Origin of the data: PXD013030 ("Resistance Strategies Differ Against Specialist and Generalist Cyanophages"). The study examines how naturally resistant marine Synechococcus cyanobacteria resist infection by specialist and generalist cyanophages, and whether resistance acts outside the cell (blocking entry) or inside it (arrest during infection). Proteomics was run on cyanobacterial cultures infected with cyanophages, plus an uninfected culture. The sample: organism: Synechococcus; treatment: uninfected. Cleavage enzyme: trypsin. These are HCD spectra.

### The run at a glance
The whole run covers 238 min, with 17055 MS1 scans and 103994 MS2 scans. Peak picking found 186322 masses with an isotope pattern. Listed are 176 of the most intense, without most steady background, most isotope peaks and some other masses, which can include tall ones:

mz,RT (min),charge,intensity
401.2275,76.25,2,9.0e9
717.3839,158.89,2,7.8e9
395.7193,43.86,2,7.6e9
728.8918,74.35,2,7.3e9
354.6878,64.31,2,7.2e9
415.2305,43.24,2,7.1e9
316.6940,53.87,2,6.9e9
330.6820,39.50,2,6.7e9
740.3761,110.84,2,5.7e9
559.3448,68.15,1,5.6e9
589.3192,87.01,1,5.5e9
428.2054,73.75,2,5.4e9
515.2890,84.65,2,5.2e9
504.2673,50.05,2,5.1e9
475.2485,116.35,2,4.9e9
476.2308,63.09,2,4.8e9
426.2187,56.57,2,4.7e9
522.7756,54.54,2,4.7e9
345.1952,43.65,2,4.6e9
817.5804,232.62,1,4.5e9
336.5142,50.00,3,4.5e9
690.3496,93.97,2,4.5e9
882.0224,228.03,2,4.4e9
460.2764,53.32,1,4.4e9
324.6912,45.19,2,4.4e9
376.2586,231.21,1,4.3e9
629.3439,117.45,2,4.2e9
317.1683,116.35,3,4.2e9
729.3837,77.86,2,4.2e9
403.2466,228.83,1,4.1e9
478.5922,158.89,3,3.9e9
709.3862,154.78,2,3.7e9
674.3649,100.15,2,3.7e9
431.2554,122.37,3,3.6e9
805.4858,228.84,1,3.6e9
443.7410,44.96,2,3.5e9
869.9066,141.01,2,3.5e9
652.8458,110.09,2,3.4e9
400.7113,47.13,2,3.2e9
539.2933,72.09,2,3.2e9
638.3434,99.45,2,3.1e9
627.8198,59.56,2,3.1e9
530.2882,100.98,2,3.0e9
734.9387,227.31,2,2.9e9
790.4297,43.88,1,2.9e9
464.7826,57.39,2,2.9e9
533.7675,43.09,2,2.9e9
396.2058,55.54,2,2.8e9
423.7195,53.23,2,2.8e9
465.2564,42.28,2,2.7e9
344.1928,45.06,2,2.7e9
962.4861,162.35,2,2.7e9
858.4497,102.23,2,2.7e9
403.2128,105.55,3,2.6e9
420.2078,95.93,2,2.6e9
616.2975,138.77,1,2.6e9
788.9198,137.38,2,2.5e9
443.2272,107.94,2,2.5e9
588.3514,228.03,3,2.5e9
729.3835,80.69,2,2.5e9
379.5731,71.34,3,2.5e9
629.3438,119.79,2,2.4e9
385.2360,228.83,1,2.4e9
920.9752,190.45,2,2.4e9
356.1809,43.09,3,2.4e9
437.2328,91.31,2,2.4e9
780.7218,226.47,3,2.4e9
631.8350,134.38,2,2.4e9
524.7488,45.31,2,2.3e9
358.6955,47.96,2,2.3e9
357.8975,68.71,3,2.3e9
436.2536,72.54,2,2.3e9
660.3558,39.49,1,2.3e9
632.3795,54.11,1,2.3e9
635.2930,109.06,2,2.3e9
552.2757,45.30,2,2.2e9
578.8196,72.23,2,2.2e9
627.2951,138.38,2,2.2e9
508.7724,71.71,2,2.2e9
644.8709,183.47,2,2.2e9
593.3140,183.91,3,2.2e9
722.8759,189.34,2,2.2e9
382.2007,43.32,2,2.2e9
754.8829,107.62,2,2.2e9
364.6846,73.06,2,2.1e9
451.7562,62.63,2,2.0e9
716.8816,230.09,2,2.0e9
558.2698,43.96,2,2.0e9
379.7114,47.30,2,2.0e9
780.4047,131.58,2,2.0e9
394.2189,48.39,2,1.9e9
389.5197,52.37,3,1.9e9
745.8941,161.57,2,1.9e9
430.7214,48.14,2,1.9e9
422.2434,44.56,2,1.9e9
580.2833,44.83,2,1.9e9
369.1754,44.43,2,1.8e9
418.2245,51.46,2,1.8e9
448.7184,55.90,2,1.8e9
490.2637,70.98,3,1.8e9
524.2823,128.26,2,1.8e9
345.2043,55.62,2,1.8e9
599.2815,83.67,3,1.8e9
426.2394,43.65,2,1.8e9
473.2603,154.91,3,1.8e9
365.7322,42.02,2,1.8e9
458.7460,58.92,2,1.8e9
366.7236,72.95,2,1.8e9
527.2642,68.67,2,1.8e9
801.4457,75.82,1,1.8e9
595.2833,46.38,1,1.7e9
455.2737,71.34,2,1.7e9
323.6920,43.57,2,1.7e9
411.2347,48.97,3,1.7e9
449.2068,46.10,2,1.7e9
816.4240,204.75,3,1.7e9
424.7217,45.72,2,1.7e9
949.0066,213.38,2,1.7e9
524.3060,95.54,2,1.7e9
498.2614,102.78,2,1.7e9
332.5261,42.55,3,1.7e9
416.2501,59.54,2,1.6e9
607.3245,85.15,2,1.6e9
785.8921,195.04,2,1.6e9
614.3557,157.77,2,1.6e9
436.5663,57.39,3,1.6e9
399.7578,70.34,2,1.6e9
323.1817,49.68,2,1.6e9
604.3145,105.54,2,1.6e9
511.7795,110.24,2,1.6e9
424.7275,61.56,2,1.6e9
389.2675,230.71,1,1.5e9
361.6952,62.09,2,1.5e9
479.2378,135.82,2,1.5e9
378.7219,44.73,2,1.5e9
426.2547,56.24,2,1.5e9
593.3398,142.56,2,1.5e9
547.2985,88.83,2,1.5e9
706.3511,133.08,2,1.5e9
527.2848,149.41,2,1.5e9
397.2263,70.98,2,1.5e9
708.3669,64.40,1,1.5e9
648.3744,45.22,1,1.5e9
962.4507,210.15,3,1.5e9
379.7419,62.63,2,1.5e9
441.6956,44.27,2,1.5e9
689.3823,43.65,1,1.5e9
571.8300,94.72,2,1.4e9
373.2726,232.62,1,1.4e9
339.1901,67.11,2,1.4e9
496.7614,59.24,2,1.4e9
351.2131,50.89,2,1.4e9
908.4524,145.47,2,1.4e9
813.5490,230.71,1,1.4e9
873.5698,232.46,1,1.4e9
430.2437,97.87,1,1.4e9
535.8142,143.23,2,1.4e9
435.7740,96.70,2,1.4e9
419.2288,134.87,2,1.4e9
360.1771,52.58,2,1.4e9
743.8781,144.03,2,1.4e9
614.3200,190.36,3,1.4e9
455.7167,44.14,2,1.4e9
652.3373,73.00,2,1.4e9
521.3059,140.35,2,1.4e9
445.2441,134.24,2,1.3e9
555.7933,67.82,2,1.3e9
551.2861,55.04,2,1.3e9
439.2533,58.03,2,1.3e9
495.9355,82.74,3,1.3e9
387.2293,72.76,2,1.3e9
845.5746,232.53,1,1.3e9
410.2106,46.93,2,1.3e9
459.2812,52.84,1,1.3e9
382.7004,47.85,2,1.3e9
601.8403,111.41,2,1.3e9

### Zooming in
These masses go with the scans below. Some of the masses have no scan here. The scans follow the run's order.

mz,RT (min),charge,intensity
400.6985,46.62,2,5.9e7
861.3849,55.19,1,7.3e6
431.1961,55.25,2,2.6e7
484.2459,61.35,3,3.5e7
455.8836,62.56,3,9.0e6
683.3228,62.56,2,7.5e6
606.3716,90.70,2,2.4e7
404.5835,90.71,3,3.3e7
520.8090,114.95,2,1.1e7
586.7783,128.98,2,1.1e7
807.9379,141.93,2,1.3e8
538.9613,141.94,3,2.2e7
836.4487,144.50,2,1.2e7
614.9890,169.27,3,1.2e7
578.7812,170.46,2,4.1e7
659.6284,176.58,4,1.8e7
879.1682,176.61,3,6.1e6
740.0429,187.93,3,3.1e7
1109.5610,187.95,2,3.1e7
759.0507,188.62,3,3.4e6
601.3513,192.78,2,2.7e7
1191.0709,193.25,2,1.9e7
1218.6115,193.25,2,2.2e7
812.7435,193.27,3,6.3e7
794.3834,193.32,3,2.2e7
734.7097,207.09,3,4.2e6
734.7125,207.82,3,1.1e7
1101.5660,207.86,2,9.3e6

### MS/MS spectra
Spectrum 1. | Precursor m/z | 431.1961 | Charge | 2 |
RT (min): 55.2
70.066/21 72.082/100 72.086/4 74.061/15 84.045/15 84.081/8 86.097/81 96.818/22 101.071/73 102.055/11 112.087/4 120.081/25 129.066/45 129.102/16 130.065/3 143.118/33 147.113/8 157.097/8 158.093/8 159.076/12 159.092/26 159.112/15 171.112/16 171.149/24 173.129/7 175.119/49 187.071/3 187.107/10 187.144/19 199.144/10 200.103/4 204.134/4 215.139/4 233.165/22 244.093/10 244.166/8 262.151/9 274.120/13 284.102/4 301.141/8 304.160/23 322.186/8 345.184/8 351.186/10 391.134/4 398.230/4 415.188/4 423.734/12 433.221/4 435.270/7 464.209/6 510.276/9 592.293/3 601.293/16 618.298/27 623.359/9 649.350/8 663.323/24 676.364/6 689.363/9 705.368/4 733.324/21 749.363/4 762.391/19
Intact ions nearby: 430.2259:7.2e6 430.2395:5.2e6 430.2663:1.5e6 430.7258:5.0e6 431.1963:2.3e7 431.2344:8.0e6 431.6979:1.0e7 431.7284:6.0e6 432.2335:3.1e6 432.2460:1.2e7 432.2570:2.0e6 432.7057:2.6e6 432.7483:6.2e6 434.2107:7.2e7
Peak annotations: 175.119 = y(1) +R, 304.160 = y(2) +E, 618.298 = y(4) +WQ, 733.324 = y(5) +D, 129.066 = b(2) +GA, 244.093 = b(3) +D, 158.093 = y(1)-NH3, 301.141 = y(4)-NH3++, 101.071 = a(2), 84.045 = imm. E-H2O, 102.055 = imm. E, 112.087 = imm. R-NH3, 159.092 = imm. W
Proposed peptide: GADWQER (90%)

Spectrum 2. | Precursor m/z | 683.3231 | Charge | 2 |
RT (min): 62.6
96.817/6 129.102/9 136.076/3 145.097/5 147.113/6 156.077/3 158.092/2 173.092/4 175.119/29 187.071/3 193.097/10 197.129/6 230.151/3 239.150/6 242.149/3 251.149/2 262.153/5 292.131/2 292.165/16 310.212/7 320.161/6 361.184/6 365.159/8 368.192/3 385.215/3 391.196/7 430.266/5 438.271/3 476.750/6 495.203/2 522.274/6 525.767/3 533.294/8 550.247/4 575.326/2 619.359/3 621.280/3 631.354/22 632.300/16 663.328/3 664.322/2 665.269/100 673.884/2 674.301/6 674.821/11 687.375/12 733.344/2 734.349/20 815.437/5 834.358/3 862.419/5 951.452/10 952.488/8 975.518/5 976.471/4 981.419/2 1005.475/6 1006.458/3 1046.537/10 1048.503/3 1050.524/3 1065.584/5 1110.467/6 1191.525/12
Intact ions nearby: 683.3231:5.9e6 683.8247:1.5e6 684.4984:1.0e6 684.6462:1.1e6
Peak annotations: 175.119 = y(1) +R, 361.184 = y(3) +AD, 632.300 = y(6) +AAE, 834.358 = y(8) +SD, 981.419 = y(9) +F, 1110.467 = y(10) +E, 385.215 = b(3) +VRE, 734.349 = b(6) +FSD, 1005.475 = b(9) +AAE, 1191.525 = b(11) +AD, 158.092 = y(1)-NH3, 365.159 = y(7)-H2O++, 239.150 = b(2)-NH3, 368.192 = b(3)-NH3, 674.821 = parent-NH3++
Proposed peptide: VREFSDAAEADR (99%)

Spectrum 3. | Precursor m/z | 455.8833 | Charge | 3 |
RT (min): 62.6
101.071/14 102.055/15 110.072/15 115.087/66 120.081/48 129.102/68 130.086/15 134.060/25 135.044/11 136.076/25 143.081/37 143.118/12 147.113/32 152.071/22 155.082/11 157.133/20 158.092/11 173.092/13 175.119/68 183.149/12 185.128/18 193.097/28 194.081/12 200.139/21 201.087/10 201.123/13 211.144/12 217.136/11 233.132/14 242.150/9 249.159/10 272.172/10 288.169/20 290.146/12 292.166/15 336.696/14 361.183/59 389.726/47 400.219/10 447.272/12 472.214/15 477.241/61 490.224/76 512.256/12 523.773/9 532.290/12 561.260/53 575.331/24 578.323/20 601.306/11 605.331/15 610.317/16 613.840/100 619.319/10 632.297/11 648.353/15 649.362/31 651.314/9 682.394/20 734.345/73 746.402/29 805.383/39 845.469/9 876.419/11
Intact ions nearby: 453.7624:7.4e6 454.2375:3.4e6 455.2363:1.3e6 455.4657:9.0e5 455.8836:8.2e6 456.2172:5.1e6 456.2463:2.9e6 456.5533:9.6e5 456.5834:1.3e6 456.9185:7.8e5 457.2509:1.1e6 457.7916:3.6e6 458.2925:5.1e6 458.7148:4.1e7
Same neutral mass as scan 2, at another charge and at about the same time. Recurring here: that scan's b(6), y(1), y(3) and y(6).
Peak annotations: 175.119 = y(1) +R, 290.146 = y(2) +D, 361.183 = y(3) +A, 490.224 = y(4) +E, 561.260 = y(5) +A, 632.297 = y(6) +A, 532.290 = b(4), 619.319 = b(5) +S, 734.345 = b(6) +D, 805.383 = b(7) +A, 876.419 = b(8) +A, 158.092 = y(1)-NH3, 472.214 = y(4)-H2O, 120.081 = b(2)-NH3++, 601.306 = b(5)-H2O, 102.055 = imm. E
Proposed peptide: VREFSDAAEADR (99%)

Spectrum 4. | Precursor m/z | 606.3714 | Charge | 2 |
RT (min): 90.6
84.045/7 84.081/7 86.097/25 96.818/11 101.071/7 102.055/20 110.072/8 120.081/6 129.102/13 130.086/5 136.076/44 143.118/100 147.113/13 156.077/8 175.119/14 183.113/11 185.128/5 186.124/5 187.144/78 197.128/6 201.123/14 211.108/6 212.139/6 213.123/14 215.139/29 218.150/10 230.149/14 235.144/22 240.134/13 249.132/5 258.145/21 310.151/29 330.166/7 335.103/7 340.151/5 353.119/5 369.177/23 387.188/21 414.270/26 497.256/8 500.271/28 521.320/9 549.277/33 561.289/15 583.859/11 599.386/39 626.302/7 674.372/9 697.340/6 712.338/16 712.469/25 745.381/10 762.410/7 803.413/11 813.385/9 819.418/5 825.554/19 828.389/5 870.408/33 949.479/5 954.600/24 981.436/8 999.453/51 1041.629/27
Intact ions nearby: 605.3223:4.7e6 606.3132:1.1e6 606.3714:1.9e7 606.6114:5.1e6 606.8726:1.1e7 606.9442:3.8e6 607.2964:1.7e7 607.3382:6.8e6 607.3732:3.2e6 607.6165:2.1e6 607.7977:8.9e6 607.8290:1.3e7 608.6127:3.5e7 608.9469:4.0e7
Peak annotations: 147.113 = y(1) +K, 218.150 = y(2) +A, 414.270 = y(4) +PV, 599.386 = y(6) +GK, 712.469 = y(7) +L, 825.554 = y(8) +L, 954.600 = y(9) +E, 1041.629 = y(10) +S, 521.320 = y(10)++, 258.145 = b(2) +[Carbamidomethyl]-LS, 387.188 = b(3) +E, 500.271 = b(4) +L, 129.102 = y(1)-H2O, 130.086 = y(1)-NH3, 201.123 = y(2)-NH3, 240.134 = b(2)-H2O, 369.177 = b(3)-H2O, 143.118 = a(1), 230.149 = a(2), 186.124 = int. GK, 197.128 = int. PV, 330.166 = int. SEL, 84.045 = imm. E-H2O, 84.081 = imm. K-NH3, 86.097 = imm. L/I, 102.055 = imm. E
Proposed peptide: [Carbamidomethyl]-LSELLGKPVAK (85%) or something unlisted (15%)

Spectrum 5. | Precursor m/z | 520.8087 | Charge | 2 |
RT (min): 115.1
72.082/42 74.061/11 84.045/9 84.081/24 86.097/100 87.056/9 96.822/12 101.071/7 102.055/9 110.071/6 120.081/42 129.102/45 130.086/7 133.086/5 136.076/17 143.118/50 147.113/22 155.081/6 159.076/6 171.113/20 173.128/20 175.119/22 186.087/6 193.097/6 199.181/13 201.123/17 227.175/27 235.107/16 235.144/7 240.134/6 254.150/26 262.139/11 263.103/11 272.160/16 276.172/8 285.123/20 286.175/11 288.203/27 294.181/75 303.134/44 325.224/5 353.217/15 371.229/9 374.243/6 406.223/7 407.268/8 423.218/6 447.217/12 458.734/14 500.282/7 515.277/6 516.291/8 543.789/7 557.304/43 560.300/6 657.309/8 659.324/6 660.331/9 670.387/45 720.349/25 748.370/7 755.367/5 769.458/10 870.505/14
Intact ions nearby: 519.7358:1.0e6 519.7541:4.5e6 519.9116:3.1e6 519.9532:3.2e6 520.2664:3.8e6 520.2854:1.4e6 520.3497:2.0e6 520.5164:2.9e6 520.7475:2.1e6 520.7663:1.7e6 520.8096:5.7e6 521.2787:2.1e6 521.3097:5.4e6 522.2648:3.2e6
Peak annotations: 175.119 = y(1) +R, 288.203 = y(2) +L, 500.282 = y(4) +PD, 557.304 = y(5) +G, 670.387 = y(6) +I, 769.458 = y(7) +V, 870.505 = y(8) +T, 171.113 = b(2) +AV, 272.160 = b(3) +T, 371.229 = b(4) +V, 254.150 = b(3)-H2O, 353.217 = b(4)-H2O, 143.118 = a(2), 72.082 = imm. V, 74.061 = imm. T, 86.097 = imm. L/I
Proposed peptide: AVTVIGPDLR (99%)

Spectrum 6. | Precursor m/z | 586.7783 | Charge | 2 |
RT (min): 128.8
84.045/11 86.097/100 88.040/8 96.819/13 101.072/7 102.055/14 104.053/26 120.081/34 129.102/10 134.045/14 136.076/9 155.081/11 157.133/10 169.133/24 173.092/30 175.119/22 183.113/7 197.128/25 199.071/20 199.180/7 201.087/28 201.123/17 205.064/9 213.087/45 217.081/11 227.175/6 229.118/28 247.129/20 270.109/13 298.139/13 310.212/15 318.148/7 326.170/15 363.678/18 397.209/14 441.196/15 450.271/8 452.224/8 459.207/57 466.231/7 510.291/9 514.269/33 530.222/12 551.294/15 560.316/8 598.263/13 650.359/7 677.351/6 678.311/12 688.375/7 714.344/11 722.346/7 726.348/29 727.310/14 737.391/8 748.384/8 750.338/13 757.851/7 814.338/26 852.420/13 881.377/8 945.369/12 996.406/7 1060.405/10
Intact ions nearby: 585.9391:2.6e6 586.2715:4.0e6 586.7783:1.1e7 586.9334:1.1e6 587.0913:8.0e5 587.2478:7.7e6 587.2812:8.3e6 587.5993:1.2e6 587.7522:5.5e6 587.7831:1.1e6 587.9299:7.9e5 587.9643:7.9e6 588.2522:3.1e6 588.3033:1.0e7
Peak annotations: 134.045 = y(1) +D, 247.129 = y(2) +L, 459.207 = y(4) +PD, 201.087 = b(2) +AE, 298.139 = b(3) +P, 397.209 = b(4) +V, 510.291 = b(5) +L, 714.344 = b(7) +GM[Oxidation], 229.118 = y(2)-H2O, 441.196 = y(4)-H2O, 173.092 = a(2), 310.212 = int. PVL, 318.148 = int. LGM[Oxidation], 326.170 = int. EPV, 514.269 = int. PVLGM[Oxidation], 84.045 = imm. E-H2O, 86.097 = imm. L/I, 88.040 = imm. D, 102.055 = imm. E, 104.053 = imm. M
Proposed peptide: AEPVLGM[Oxidation]PDLD (99%)

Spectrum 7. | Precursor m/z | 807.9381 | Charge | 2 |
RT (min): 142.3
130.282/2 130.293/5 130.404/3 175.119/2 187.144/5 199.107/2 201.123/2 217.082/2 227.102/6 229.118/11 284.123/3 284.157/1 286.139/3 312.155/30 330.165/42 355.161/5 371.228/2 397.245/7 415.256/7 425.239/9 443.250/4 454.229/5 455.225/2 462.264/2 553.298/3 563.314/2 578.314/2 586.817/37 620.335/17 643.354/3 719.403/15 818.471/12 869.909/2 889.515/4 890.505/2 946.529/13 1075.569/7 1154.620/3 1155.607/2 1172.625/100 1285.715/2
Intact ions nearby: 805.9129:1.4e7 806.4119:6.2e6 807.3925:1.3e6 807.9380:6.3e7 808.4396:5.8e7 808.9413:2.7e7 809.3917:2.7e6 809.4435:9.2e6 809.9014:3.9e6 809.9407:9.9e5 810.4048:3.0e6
Peak annotations: 175.119 = y(1) +R, 462.264 = y(4) +SSL, 563.314 = y(5) +T, 620.335 = y(6) +G, 719.403 = y(7) +V, 818.471 = y(8) +V, 889.515 = y(9) +A, 946.529 = y(10) +G, 1075.569 = y(11) +E, 1172.625 = y(12) +P, 586.817 = y(12)++, 1285.715 = y(13) +L, 643.354 = y(13)++, 229.118 = b(2) +LD, 330.165 = b(3) +T, 443.250 = b(4) +L, 1154.620 = y(12)-H2O, 1155.607 = y(12)-NH3, 312.155 = b(3)-H2O, 425.239 = b(4)-H2O, 201.123 = a(2), 415.256 = a(4), 199.107 = int. PE-CO, 217.082 = int. DT, 227.102 = int. PE, 284.123 = int. PEG, 355.161 = int. PEGA, 454.229 = int. PEGAV, 553.298 = int. PEGAVV
Proposed peptide: LDTLPEGAVVGTSSLR (99%)

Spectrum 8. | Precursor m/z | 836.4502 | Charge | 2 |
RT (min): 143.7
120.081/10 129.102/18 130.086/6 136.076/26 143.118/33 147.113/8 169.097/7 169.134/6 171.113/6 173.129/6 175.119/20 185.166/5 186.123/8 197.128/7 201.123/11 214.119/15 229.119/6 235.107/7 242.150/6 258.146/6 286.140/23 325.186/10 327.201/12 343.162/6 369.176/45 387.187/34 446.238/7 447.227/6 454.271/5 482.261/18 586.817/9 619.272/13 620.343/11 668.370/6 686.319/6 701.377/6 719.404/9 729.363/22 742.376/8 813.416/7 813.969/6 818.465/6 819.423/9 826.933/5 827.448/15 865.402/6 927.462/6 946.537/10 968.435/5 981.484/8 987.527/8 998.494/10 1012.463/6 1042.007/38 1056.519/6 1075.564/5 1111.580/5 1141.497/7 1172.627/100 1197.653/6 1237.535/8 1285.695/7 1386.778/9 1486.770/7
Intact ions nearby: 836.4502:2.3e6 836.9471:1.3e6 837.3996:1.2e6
Against scan 7, this peptide measures about 57.02 Da heavier. Recurring here: scan 7's y(6), y(7), y(8), y(10), y(11), y(12), y(12)++ and y(13). Shifted by that mass: scan 7's b(2) to 286.140, b(3) to 387.187.
Peak annotations: 175.119 = y(1) +R, 620.343 = y(6), 719.404 = y(7) +V, 818.465 = y(8) +V, 946.537 = y(10) +GA, 1075.564 = y(11) +E, 1172.627 = y(12) +P, 586.817 = y(12)++, 1285.695 = y(13) +L, 1386.778 = y(14) +T, 171.113 = b(1) +[Carbamidomethyl]-L, 286.140 = b(2) +D, 387.187 = b(3) +T, 369.176 = b(3)-H2O, 482.261 = b(4)-H2O, 143.118 = a(1), 258.146 = a(2), 827.448 = parent-H2O++, 173.129 = int. SL-CO, 201.123 = int. SL, 327.201 = int. GAVV
Proposed peptide: [Carbamidomethyl]-LDTLPEGAVVGTSSLR (85%) or something unlisted (15%)

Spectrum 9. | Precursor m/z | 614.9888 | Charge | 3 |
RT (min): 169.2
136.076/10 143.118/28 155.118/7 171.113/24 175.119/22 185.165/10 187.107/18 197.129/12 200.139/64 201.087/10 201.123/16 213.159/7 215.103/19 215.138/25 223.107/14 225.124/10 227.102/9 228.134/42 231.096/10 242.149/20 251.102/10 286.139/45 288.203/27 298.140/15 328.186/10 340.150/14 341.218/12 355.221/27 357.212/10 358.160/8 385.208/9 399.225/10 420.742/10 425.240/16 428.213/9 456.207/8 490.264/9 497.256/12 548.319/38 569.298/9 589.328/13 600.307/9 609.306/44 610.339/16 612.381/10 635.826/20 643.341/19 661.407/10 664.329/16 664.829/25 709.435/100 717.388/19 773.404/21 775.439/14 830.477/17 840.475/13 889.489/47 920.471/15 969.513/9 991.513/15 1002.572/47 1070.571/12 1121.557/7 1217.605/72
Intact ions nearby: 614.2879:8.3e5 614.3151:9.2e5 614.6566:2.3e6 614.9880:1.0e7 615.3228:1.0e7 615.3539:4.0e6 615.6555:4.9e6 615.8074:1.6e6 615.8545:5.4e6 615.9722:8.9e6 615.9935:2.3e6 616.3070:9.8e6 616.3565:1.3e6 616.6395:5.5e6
Peak annotations: 175.119 = y(1) +R, 497.256 = y(4) +NAH, 610.339 = y(5) +L, 773.404 = y(6) +Y, 920.471 = y(7) +F, 991.513 = y(8) +A, 1217.605 = y(10) +PE, 609.306 = y(10)++, 171.113 = b(2) +VA, 286.139 = b(3) +D, 385.208 = b(4) +V, 664.329 = y(11)-H2O++, 143.118 = a(2), 357.212 = a(4), 298.140 = int. PEA, 328.186 = int. DVL, 341.218 = int. VLQ, 399.225 = int. ADVL, 136.076 = imm. Y, 664.829 = y(11)-H2O++ 13C
Proposed peptide: VADVLQPEAFYLNAHR (99%)

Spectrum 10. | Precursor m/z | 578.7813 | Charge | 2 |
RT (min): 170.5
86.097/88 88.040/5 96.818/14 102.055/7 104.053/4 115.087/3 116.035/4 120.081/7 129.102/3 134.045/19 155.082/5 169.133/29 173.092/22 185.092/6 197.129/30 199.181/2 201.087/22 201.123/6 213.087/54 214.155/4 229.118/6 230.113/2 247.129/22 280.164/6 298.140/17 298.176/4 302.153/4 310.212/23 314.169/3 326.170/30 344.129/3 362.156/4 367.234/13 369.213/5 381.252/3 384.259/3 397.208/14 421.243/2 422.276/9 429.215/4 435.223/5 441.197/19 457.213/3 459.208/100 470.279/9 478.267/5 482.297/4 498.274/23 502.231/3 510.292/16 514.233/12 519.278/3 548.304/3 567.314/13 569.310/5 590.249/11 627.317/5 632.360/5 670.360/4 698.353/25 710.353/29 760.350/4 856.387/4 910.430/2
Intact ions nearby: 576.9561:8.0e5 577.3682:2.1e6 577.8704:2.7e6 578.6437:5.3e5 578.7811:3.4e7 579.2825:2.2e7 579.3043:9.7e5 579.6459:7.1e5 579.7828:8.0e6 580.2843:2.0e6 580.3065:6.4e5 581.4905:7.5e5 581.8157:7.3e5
Compared with scan 6, the neutral mass is about 15.99 Da lighter. Recurring here: that scan's b(2), b(3), b(4), b(5), y(1), y(2) and y(4). Moved by the same mass: scan 6's b(7) to 698.353.
Peak annotations: 134.045 = y(1) +D, 247.129 = y(2) +L, 362.156 = y(3) +D, 459.208 = y(4) +P, 590.249 = y(5) +M, 760.350 = y(7) +LG, 201.087 = b(2) +AE, 298.140 = b(3) +P, 397.208 = b(4) +V, 510.292 = b(5) +L, 567.314 = b(6) +G, 698.353 = b(7) +M, 910.430 = b(9) +PD, 116.035 = y(1)-H2O, 229.118 = y(2)-H2O, 441.197 = y(4)-H2O, 173.092 = a(2), 369.213 = a(4), 482.297 = a(5), 670.360 = a(7), 169.133 = int. PV-CO, 185.092 = int. PD-CO, 197.129 = int. PV, 213.087 = int. PD, 302.153 = int. LGM, 310.212 = int. PVL, 326.170 = int. EPV, 344.129 = int. MPD, 367.234 = int. PVLG, 457.213 = int. MPDL, 498.274 = int. PVLGM, 86.097 = imm. L/I, 88.040 = imm. D, 102.055 = imm. E, 104.053 = imm. M
Proposed peptide: AEPVLGMPDLD (99%)

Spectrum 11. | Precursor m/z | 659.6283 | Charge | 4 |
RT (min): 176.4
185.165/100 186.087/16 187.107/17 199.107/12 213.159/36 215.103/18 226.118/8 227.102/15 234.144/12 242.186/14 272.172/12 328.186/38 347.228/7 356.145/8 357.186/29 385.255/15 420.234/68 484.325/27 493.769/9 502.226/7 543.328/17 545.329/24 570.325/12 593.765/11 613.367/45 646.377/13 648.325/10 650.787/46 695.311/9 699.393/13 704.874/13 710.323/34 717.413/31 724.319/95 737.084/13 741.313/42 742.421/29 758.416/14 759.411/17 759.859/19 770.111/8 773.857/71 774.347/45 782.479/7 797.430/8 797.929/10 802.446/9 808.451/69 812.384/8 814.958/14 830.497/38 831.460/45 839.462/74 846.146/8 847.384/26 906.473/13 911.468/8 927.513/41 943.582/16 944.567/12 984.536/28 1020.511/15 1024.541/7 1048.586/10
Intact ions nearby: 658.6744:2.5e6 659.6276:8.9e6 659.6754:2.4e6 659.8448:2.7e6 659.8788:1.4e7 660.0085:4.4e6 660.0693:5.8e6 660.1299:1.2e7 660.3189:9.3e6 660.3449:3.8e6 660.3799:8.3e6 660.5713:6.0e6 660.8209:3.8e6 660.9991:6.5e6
Peak annotations: 234.144 = y(2) +SK, 347.228 = y(3) +L, 545.329 = y(5) +PT, 646.377 = y(6) +T, 717.413 = y(7) +A, 830.497 = y(8) +L, 943.582 = y(9) +I, 758.416 = y(14)++, 814.958 = y(15)++ +L, 927.513 = y(17)++ +PQ, 984.536 = y(18)++ +N, 1048.586 = y(19)++ +K, 699.393 = y(19)+++, 737.084 = y(20)+++ +L, 770.111 = y(21)+++ +V, 808.451 = y(22)+++ +D, 846.146 = y(23)+++ +I, 213.159 = b(2) +VI, 328.186 = b(3) +D, 782.479 = b(7), 185.165 = a(2)
Proposed peptide: VIDVLKNPQLAEEDKILATPTLSK (99%)

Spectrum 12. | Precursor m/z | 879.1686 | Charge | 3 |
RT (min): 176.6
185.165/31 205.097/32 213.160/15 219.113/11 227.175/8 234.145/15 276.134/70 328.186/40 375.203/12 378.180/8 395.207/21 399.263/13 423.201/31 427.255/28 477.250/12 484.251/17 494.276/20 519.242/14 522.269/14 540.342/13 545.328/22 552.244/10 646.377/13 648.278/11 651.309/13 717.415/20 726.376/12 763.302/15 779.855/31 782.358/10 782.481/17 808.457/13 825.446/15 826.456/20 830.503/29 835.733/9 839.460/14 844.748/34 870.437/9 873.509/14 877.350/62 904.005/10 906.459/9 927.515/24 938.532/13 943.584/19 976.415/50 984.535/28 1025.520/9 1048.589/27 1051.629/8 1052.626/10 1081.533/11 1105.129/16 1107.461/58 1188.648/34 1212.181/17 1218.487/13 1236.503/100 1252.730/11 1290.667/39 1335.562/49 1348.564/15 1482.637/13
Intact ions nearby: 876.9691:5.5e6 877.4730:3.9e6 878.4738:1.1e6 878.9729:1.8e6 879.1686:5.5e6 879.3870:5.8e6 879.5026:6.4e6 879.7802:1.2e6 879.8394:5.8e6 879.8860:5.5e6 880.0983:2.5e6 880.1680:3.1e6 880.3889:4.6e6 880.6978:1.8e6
The same neutral mass as scan 11, in a different charge state and at about the same time. Recurring here: that scan's y(6), y(7), y(8), y(9), y(17)++, y(18)++, y(19)++ and y(22)+++.
Peak annotations: 234.145 = y(2) +SK, 545.328 = y(5) +PTL, 646.377 = y(6) +T, 717.415 = y(7) +A, 830.503 = y(8) +L, 943.584 = y(9) +I, 927.515 = y(17)++, 984.535 = y(18)++ +N, 1048.589 = y(19)++ +K, 1105.129 = y(20)++ +L, 1212.181 = y(22)++ +DV, 808.457 = y(22)+++, 213.160 = b(2) +VI, 328.186 = b(3) +D, 427.255 = b(4) +V, 540.342 = b(5) +L, 782.481 = b(7) +KN, 185.165 = a(2), 399.263 = a(4)
Proposed peptide: VIDVLKNPQLAEEDKILATPTLSK (99%)
Another precursor seems to contribute: GFAFVEMVNDEDEQK (2+), giving 205.097 = b(2), 276.134 = b(3), 423.201 = b(4), 519.242 = y(4), 522.269 = b(5), 782.358 = b(7), 877.350 = y(7), 1107.461 = y(9), 1236.503 = y(10), 1482.637 = y(12)

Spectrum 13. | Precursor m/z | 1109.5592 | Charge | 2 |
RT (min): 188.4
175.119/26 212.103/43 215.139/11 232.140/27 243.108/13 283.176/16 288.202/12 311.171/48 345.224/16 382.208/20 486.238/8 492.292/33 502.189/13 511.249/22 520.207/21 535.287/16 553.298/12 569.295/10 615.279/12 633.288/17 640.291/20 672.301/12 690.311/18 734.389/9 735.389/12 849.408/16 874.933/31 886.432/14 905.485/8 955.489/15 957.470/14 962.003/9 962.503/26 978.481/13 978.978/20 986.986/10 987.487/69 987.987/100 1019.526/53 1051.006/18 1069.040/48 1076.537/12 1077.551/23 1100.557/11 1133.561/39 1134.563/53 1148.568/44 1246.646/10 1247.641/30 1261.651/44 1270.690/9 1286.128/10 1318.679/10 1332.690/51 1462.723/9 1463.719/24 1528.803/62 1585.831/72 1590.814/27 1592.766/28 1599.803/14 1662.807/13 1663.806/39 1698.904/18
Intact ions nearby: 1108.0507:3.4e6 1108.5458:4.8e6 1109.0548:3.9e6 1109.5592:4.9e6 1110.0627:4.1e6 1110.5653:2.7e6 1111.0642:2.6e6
Peak annotations: 175.119 = y(1) +R, 232.140 = y(2) +G, 345.224 = y(3) +L, 492.292 = y(4) +F, 905.485 = y(8), 962.503 = y(9) +G, 1019.526 = y(10) +G, 1148.568 = y(11) +E, 1261.651 = y(12) +L, 1332.690 = y(13) +A, 1528.803 = y(15) +PV, 1585.831 = y(16) +G, 1698.904 = y(17) +L, 520.207 = b(5), 633.288 = b(6) +L, 690.311 = b(7) +G, 886.432 = b(9) +PV, 957.470 = b(10) +A, 569.295 = b(6)-CH4SO, 615.279 = b(6)-H2O, 672.301 = b(7)-H2O, 1100.557 = parent-H2O++, 243.108 = int. GGQ
Proposed peptide: LGM[Oxidation]SDLGPVALEGGGQEVFLGR (99%)
Another precursor seems to contribute: EIPNVAEESLGNLDEM[Oxidation]GIIR (2+), giving 288.202 = y(2), 553.298 = b(5), 734.389 = y(6), 849.408 = y(7), 1076.537 = y(9), 1133.561 = y(10), 1246.646 = y(11), 1462.723 = y(13), 1662.807 = y(15)

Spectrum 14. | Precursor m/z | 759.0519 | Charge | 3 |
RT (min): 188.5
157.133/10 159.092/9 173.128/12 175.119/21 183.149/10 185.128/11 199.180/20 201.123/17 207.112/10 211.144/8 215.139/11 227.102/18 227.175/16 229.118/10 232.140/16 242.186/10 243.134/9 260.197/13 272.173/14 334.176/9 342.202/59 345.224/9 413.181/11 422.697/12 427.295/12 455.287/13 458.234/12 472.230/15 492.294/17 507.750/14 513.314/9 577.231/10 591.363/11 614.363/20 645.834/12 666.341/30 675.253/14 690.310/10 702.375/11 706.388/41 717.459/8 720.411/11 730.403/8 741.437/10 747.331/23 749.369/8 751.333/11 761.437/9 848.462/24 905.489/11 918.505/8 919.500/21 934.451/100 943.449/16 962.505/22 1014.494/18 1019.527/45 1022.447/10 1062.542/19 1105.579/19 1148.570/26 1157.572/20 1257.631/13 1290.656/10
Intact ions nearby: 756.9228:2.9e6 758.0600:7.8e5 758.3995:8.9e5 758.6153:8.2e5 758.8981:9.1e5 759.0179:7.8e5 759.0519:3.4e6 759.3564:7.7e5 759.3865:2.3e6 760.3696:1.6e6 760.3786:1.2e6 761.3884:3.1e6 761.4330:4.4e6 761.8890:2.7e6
Peak annotations: 175.119 = y(1) +R, 232.140 = y(2) +G, 345.224 = y(3) +L, 492.294 = y(4) +F, 591.363 = y(5) +V, 720.411 = y(6) +E, 848.462 = y(7) +Q, 905.489 = y(8) +G, 962.505 = y(9) +G, 1019.527 = y(10) +G, 1148.570 = y(11) +E, 577.231 = b(5), 690.310 = b(6) +L, 747.331 = b(7) +G, 943.449 = b(9) +PV, 1014.494 = b(10) +A
Proposed peptide: [Carbamidomethyl]-LGM[Oxidation]SDLGPVALEGGGQEVFLGR (35%) or LGM[Oxidation]SD[Carbamidomethyl]LGPVALEGGGQEVFLGR (25%) or something unlisted (40%)

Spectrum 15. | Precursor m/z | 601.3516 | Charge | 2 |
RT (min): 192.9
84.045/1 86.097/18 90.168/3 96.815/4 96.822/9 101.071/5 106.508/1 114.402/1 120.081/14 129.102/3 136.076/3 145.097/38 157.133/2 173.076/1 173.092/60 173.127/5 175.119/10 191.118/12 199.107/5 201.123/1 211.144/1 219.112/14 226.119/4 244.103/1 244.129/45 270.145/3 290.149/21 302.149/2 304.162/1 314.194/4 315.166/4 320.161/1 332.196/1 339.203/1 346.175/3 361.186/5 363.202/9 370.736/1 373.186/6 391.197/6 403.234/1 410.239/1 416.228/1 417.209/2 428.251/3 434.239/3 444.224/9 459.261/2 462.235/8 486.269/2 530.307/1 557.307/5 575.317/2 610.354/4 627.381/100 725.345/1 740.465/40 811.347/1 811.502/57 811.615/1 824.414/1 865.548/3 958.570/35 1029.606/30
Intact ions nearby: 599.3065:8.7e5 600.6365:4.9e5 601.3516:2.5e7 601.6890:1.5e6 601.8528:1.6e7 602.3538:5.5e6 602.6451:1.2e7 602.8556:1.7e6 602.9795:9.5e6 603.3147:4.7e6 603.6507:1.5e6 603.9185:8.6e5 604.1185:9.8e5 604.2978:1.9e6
Peak annotations: 175.119 = y(1) +R, 304.162 = y(2) +E, 627.381 = y(5) +PLL, 314.194 = y(5)++, 740.465 = y(6) +L, 370.736 = y(6)++, 811.502 = y(7) +A, 958.570 = y(8) +F, 1029.606 = y(9) +A, 173.092 = b(2) +TA, 244.129 = b(3) +A, 391.197 = b(4) +F, 462.235 = b(5) +A, 575.317 = b(6) +L, 610.354 = y(5)-NH3, 226.119 = b(3)-H2O, 373.186 = b(4)-H2O, 444.224 = b(5)-H2O, 557.307 = b(6)-H2O, 145.097 = a(2), 363.202 = a(4), 434.239 = a(5), 191.118 = int. AF-CO, 211.144 = int. LP, 219.112 = int. AF, 290.149 = int. AAF, 332.196 = int. FAL, 361.186 = int. AAFA, 403.234 = int. AFAL, 84.045 = imm. E-H2O, 86.097 = imm. L/I, 120.081 = imm. F
Proposed peptide: TAAFALPLLER (99%)

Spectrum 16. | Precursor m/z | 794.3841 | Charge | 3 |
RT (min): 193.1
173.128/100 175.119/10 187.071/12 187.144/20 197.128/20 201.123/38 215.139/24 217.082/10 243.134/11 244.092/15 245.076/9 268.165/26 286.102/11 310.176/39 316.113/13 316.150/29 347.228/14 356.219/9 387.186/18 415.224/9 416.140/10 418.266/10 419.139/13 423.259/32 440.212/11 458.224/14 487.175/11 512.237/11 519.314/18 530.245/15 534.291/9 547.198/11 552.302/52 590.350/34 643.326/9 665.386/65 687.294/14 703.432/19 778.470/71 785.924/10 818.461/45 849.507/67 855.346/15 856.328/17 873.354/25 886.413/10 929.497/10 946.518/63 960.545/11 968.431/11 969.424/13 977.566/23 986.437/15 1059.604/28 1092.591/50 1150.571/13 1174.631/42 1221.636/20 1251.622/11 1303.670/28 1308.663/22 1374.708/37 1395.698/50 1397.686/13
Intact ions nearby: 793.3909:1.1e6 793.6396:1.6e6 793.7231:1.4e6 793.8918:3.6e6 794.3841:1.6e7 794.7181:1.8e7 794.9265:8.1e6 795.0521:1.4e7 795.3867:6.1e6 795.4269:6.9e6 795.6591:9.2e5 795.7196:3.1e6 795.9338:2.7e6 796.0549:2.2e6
Peak annotations: 310.176 = y(2) +YK, 423.259 = y(3) +L, 552.302 = y(4) +E, 665.386 = y(5) +L, 778.470 = y(6) +L, 849.507 = y(7) +A, 977.566 = y(8) +Q, 1092.591 = y(9) +D, 1221.636 = y(10) +E, 1308.663 = y(11) +S, 1395.698 = y(12) +S, 201.123 = b(2) +SI, 316.150 = b(3) +D, 387.186 = b(4) +A, 458.224 = b(5) +A, 687.294 = b(7) +ND, 873.354 = b(9) +EG, 986.437 = b(10) +I, 534.291 = y(4)-H2O, 960.545 = y(8)-NH3, 440.212 = b(5)-H2O, 855.346 = b(9)-H2O, 856.328 = b(9)-NH3, 968.431 = b(10)-H2O, 173.128 = a(2), 187.071 = int. DA, 217.082 = int. SE, 243.134 = int. LE, 244.092 = int. DQ, 245.076 = int. DE, 356.219 = int. LLE, 416.140 = int. NDEG, 419.139 = int. SSED
Proposed peptide: SIDAANDEGISSEDQALLELYK (99%)
Another precursor seems to contribute: LTAEDLQDIATASLK (2+), giving 215.139 = b(2), 347.228 = y(3), 418.266 = y(4), 519.314 = y(5), 530.245 = b(5), 590.350 = y(6), 643.326 = b(6), 703.432 = y(7), 818.461 = y(8), 886.413 = b(8), 946.518 = y(9), 1059.604 = y(10), 1174.631 = y(11), 1303.670 = y(12), 1374.708 = y(13)

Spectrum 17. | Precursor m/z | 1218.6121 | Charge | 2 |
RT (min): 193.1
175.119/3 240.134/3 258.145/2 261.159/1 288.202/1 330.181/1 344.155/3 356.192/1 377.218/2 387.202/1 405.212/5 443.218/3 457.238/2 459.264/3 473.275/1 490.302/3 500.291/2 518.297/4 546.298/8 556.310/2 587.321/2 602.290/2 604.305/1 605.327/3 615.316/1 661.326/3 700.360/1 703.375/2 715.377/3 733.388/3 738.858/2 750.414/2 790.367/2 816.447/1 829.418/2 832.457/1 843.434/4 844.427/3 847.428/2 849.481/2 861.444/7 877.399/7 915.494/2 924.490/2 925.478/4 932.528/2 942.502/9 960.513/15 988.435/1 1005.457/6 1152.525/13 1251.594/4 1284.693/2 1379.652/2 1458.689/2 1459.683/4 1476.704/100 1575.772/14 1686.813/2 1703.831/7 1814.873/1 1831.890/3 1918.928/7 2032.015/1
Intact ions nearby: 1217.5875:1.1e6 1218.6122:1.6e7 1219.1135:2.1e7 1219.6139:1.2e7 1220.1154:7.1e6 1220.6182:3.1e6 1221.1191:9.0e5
Peak annotations: 175.119 = y(1) +R, 288.202 = y(2) +I, 459.264 = y(4) +GN, 546.298 = y(5) +S, 661.326 = y(6) +D, 790.367 = y(7) +E, 877.399 = y(8) +S, 1005.457 = y(9) +Q, 1152.525 = y(10) +F, 1251.594 = y(11) +V, 1379.652 = y(12) +Q, 1476.704 = y(13) +P, 738.858 = y(13)++, 1575.772 = y(14) +V, 1703.831 = y(15) +Q, 1831.890 = y(16) +Q, 1918.928 = y(17) +S, 2032.015 = y(18) +L, 258.145 = b(3) +GSL, 405.212 = b(4) +F, 518.297 = b(5) +L, 605.327 = b(6) +S, 733.388 = b(7) +Q, 861.444 = b(8) +Q, 960.513 = b(9) +V, 1284.693 = b(12) +PQV, 988.435 = y(9)-NH3, 1458.689 = y(13)-H2O, 1459.683 = y(13)-NH3, 1686.813 = y(15)-NH3, 1814.873 = y(16)-NH3, 240.134 = b(3)-H2O, 387.202 = b(4)-H2O, 500.291 = b(5)-H2O, 587.321 = b(6)-H2O, 715.377 = b(7)-H2O, 843.434 = b(8)-H2O, 942.502 = b(9)-H2O, 377.218 = a(4), 490.302 = a(5), 261.159 = int. LF, 344.155 = int. SQQ, 356.192 = int. QQV, 457.238 = int. LSQQ
Proposed peptide: GSLFLSQQVPQVFQSEDSGNIR (99%)

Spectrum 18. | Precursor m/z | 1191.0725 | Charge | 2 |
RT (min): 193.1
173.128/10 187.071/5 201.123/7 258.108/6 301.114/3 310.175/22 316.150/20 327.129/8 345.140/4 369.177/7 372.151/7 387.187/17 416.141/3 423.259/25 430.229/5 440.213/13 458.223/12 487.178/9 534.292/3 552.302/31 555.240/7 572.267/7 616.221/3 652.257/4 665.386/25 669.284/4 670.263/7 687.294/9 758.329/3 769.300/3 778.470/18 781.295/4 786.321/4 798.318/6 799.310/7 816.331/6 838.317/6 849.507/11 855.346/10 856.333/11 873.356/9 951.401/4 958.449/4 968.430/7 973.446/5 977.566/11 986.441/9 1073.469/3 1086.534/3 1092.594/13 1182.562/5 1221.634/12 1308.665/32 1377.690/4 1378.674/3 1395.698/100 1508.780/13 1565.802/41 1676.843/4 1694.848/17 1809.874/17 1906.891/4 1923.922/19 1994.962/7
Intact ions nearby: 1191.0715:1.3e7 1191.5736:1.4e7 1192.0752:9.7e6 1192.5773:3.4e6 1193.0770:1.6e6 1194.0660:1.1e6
Same neutral mass as scan 16, in a different charge state and at about the same time. Recurring here: scan 16's y(5), y(6), y(7), y(8), y(9), y(10), y(11) and y(12).
Peak annotations: 310.175 = y(2) +YK, 423.259 = y(3) +L, 552.302 = y(4) +E, 665.386 = y(5) +L, 778.470 = y(6) +L, 849.507 = y(7) +A, 977.566 = y(8) +Q, 1092.594 = y(9) +D, 1221.634 = y(10) +E, 1308.665 = y(11) +S, 1395.698 = y(12) +S, 1508.780 = y(13) +I, 1565.802 = y(14) +G, 1694.848 = y(15) +E, 1809.874 = y(16) +D, 1923.922 = y(17) +N, 1994.962 = y(18) +A, 201.123 = b(2) +SI, 316.150 = b(3) +D, 387.187 = b(4) +A, 458.223 = b(5) +A, 572.267 = b(6) +N, 687.294 = b(7) +D, 816.331 = b(8) +E, 873.356 = b(9) +G, 986.441 = b(10) +I, 1073.469 = b(11) +S, 534.292 = y(4)-H2O, 1377.690 = y(12)-H2O, 1378.674 = y(12)-NH3, 1676.843 = y(15)-H2O, 1906.891 = y(17)-NH3, 369.177 = b(4)-H2O, 440.213 = b(5)-H2O, 555.240 = b(6)-NH3, 669.284 = b(7)-H2O, 670.263 = b(7)-NH3, 798.318 = b(8)-H2O, 799.310 = b(8)-NH3, 855.346 = b(9)-H2O, 856.333 = b(9)-NH3, 968.430 = b(10)-H2O, 173.128 = a(2), 430.229 = a(5), 958.449 = a(10), 1182.562 = parent-NH3++, 187.071 = int. DA, 258.108 = int. DAA, 301.114 = int. AND, 372.151 = int. DAAN, 416.141 = int. NDEG
Proposed peptide: SIDAANDEGISSEDQALLELYK (99%)

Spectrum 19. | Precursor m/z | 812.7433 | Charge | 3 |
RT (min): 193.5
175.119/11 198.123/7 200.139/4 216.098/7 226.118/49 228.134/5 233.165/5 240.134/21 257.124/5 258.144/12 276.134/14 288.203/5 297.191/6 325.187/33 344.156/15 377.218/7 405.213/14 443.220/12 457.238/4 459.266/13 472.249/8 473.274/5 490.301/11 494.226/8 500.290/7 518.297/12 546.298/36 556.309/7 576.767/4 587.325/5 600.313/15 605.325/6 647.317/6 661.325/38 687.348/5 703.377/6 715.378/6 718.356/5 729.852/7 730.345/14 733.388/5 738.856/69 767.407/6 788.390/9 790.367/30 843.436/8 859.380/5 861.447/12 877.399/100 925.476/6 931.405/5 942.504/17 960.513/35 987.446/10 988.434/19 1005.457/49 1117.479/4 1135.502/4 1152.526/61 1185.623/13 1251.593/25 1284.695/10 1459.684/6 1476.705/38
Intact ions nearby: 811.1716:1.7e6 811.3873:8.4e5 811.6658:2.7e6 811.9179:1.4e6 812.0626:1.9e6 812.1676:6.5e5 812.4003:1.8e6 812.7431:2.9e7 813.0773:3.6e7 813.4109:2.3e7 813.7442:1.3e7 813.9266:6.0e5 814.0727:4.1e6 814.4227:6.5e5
The same neutral mass as scan 17, in a different charge state and at about the same time. The peaks in common include that scan's y(6), y(7), y(8), y(9), y(10), y(11), y(13) and y(13)++.
Peak annotations: 175.119 = y(1) +R, 288.203 = y(2) +I, 459.266 = y(4) +GN, 546.298 = y(5) +S, 661.325 = y(6) +D, 790.367 = y(7) +E, 877.399 = y(8) +S, 1005.457 = y(9) +Q, 1152.526 = y(10) +F, 576.767 = y(10)++, 1251.593 = y(11) +V, 1476.705 = y(13) +PQ, 738.856 = y(13)++, 788.390 = y(14)++ +V, 258.144 = b(3) +GSL, 405.213 = b(4) +F, 518.297 = b(5) +L, 605.325 = b(6) +S, 733.388 = b(7) +Q, 861.447 = b(8) +Q, 960.513 = b(9) +V, 1185.623 = b(11) +PQ, 1284.695 = b(12) +V, 987.446 = y(9)-H2O, 988.434 = y(9)-NH3, 494.226 = y(9)-H2O++, 1135.502 = y(10)-NH3, 1459.684 = y(13)-NH3, 729.852 = y(13)-H2O++, 730.345 = y(13)-NH3++, 240.134 = b(3)-H2O, 500.290 = b(5)-H2O, 715.378 = b(7)-H2O, 843.436 = b(8)-H2O, 942.504 = b(9)-H2O, 377.218 = a(4), 490.301 = a(5), 198.123 = int. PQ-CO, 200.139 = int. QV-CO, 216.098 = int. SQ, 226.118 = int. PQ, 228.134 = int. QV, 257.124 = int. QQ, 276.134 = int. FQ, 325.187 = int. QVP, 344.156 = int. SQQ, 457.238 = int. LSQQ, 600.313 = int. PQVFQ, 687.348 = int. PQVFQS
Proposed peptide: GSLFLSQQVPQVFQSEDSGNIR (99%)

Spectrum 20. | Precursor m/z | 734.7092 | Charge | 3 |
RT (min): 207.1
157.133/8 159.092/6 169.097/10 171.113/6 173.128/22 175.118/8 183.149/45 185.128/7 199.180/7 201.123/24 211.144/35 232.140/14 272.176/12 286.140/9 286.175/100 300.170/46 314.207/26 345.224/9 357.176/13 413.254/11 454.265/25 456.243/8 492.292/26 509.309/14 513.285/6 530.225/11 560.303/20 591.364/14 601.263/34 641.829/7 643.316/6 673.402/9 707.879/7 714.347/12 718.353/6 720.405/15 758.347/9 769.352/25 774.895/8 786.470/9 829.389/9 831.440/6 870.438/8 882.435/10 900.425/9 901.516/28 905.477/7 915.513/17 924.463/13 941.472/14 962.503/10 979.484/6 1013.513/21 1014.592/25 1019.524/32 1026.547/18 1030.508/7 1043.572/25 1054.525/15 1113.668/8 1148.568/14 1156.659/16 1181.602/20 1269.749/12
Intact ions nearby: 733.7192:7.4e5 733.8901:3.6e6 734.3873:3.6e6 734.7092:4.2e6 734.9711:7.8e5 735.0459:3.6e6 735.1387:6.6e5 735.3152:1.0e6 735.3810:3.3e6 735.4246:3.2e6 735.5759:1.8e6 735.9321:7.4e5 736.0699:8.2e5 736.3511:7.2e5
Against scan 13, the neutral mass is about 16.00 Da lighter. Shared peaks include that scan's y(1), y(2), y(3), y(4), y(8), y(9), y(10) and y(11). Moved by the same mass: scan 13's b(9) to 870.438, b(10) to 941.472.
Peak annotations: 175.118 = y(1) +R, 232.140 = y(2) +G, 345.224 = y(3) +L, 492.292 = y(4) +F, 591.364 = y(5) +V, 720.405 = y(6) +E, 905.477 = y(8) +GQ, 962.503 = y(9) +G, 1019.524 = y(10) +G, 1148.568 = y(11) +E, 171.113 = b(2) +LG, 870.438 = b(9), 941.472 = b(10) +A, 831.440 = y(7)-NH3
Proposed peptide: LGMSDLGPVALEGGGQEVFLGR (99%)

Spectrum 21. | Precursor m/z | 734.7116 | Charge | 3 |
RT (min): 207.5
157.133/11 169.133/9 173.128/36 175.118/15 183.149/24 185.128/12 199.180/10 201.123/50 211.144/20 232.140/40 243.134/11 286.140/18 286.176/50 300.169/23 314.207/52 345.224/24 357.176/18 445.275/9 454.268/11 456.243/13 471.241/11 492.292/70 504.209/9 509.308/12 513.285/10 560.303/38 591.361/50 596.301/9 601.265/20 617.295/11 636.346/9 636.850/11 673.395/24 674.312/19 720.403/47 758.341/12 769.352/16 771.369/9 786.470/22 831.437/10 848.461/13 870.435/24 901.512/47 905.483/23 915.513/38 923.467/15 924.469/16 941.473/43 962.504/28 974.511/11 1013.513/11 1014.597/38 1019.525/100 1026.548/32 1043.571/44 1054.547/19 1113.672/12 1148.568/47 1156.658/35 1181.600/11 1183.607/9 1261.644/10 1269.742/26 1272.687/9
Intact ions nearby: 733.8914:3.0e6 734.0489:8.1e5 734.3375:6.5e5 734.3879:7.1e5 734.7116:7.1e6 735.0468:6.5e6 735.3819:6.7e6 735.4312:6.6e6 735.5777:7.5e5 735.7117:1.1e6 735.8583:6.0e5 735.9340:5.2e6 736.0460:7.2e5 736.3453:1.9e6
The same precursor as scan 20 and at about the same time. The peaks in common include scan 20's y(3), y(4), y(5), y(6), y(8), y(9), y(10) and y(11).
Peak annotations: 175.118 = y(1) +R, 232.140 = y(2) +G, 345.224 = y(3) +L, 492.292 = y(4) +F, 591.361 = y(5) +V, 720.403 = y(6) +E, 848.461 = y(7) +Q, 905.483 = y(8) +G, 962.504 = y(9) +G, 1019.525 = y(10) +G, 1148.568 = y(11) +E, 1261.644 = y(12) +L, 504.209 = b(5), 617.295 = b(6) +L, 674.312 = b(7) +G, 771.369 = b(8) +P, 870.435 = b(9) +V, 941.473 = b(10) +A, 1183.607 = b(12) +LE, 831.437 = y(7)-NH3, 923.467 = b(10)-H2O, 157.133 = int. AL-CO, 185.128 = int. AL, 243.134 = int. LE, 286.140 = int. DLG, 357.176 = int. QEV, 924.469 = b(10)-H2O 13C
Proposed peptide: LGMSDLGPVALEGGGQEVFLGR (99%)

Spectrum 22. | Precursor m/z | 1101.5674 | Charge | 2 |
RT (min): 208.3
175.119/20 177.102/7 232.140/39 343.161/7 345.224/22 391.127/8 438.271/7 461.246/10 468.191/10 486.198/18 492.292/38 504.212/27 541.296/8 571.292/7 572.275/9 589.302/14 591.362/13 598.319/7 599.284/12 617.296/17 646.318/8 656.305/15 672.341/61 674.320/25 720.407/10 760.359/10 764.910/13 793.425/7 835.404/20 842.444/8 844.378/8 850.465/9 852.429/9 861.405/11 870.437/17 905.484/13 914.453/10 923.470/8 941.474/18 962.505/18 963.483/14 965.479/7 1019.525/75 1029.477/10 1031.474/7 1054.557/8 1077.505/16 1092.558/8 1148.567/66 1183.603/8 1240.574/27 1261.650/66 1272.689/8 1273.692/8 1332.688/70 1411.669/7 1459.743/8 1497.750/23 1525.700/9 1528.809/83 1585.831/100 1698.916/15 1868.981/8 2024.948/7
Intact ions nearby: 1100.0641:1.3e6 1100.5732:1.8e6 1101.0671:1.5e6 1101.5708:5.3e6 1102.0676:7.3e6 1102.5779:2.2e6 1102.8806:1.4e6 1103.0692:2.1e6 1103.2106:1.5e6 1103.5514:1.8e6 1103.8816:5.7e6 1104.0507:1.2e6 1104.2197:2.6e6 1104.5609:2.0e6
Same neutral mass as scan 21, at another charge. Recurring here: that scan's y(4), y(5), y(6), y(8), y(9), y(10), y(11) and y(12).
Peak annotations: 175.119 = y(1) +R, 232.140 = y(2) +G, 345.224 = y(3) +L, 492.292 = y(4) +F, 591.362 = y(5) +V, 720.407 = y(6) +E, 905.484 = y(8) +GQ, 962.505 = y(9) +G, 1019.525 = y(10) +G, 1148.567 = y(11) +E, 1261.650 = y(12) +L, 1332.688 = y(13) +A, 1528.809 = y(15) +PV, 764.910 = y(15)++, 1585.831 = y(16) +G, 793.425 = y(16)++, 1698.916 = y(17) +L, 504.212 = b(5), 617.296 = b(6) +L, 674.320 = b(7) +G, 870.437 = b(9) +PV, 941.474 = b(10) +A, 1054.557 = b(11) +L, 1183.603 = b(12) +E, 486.198 = b(5)-H2O, 599.284 = b(6)-H2O, 656.305 = b(7)-H2O, 852.429 = b(9)-H2O, 923.470 = b(10)-H2O, 589.302 = a(6), 646.318 = a(7), 842.444 = a(9), 1092.558 = parent-H2O++, 391.127 = int. GMSD
Proposed peptide: LGMSDLGPVALEGGGQEVFLGR (99%)

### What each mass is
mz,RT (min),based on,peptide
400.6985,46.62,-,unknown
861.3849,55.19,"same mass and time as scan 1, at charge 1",GADWQER
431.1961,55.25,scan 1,GADWQER
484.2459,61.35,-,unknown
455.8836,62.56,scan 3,VREFSDAAEADR
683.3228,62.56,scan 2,VREFSDAAEADR
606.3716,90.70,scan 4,[Carbamidomethyl]-LSELLGKPVAK
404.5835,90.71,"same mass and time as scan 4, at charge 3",[Carbamidomethyl]-LSELLGKPVAK
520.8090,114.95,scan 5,AVTVIGPDLR
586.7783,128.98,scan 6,AEPVLGM[Oxidation]PDLD
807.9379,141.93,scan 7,LDTLPEGAVVGTSSLR
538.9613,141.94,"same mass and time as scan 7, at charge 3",LDTLPEGAVVGTSSLR
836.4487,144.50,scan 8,[Carbamidomethyl]-LDTLPEGAVVGTSSLR
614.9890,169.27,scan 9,VADVLQPEAFYLNAHR
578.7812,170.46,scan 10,AEPVLGMPDLD
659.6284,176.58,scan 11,VIDVLKNPQLAEEDKILATPTLSK
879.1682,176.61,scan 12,VIDVLKNPQLAEEDKILATPTLSK
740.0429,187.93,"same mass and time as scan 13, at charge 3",LGM[Oxidation]SDLGPVALEGGGQEVFLGR
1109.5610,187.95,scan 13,LGM[Oxidation]SDLGPVALEGGGQEVFLGR
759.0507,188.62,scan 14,[Carbamidomethyl]-LGM[Oxidation]SDLGPVALEGGGQEVFLGR (only a guess)
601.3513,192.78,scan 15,TAAFALPLLER
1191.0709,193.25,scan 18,SIDAANDEGISSEDQALLELYK
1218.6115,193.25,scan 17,GSLFLSQQVPQVFQSEDSGNIR
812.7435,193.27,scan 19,GSLFLSQQVPQVFQSEDSGNIR
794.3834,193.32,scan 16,SIDAANDEGISSEDQALLELYK
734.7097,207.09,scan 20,LGMSDLGPVALEGGGQEVFLGR
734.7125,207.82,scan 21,LGMSDLGPVALEGGGQEVFLGR
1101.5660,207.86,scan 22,LGMSDLGPVALEGGGQEVFLGR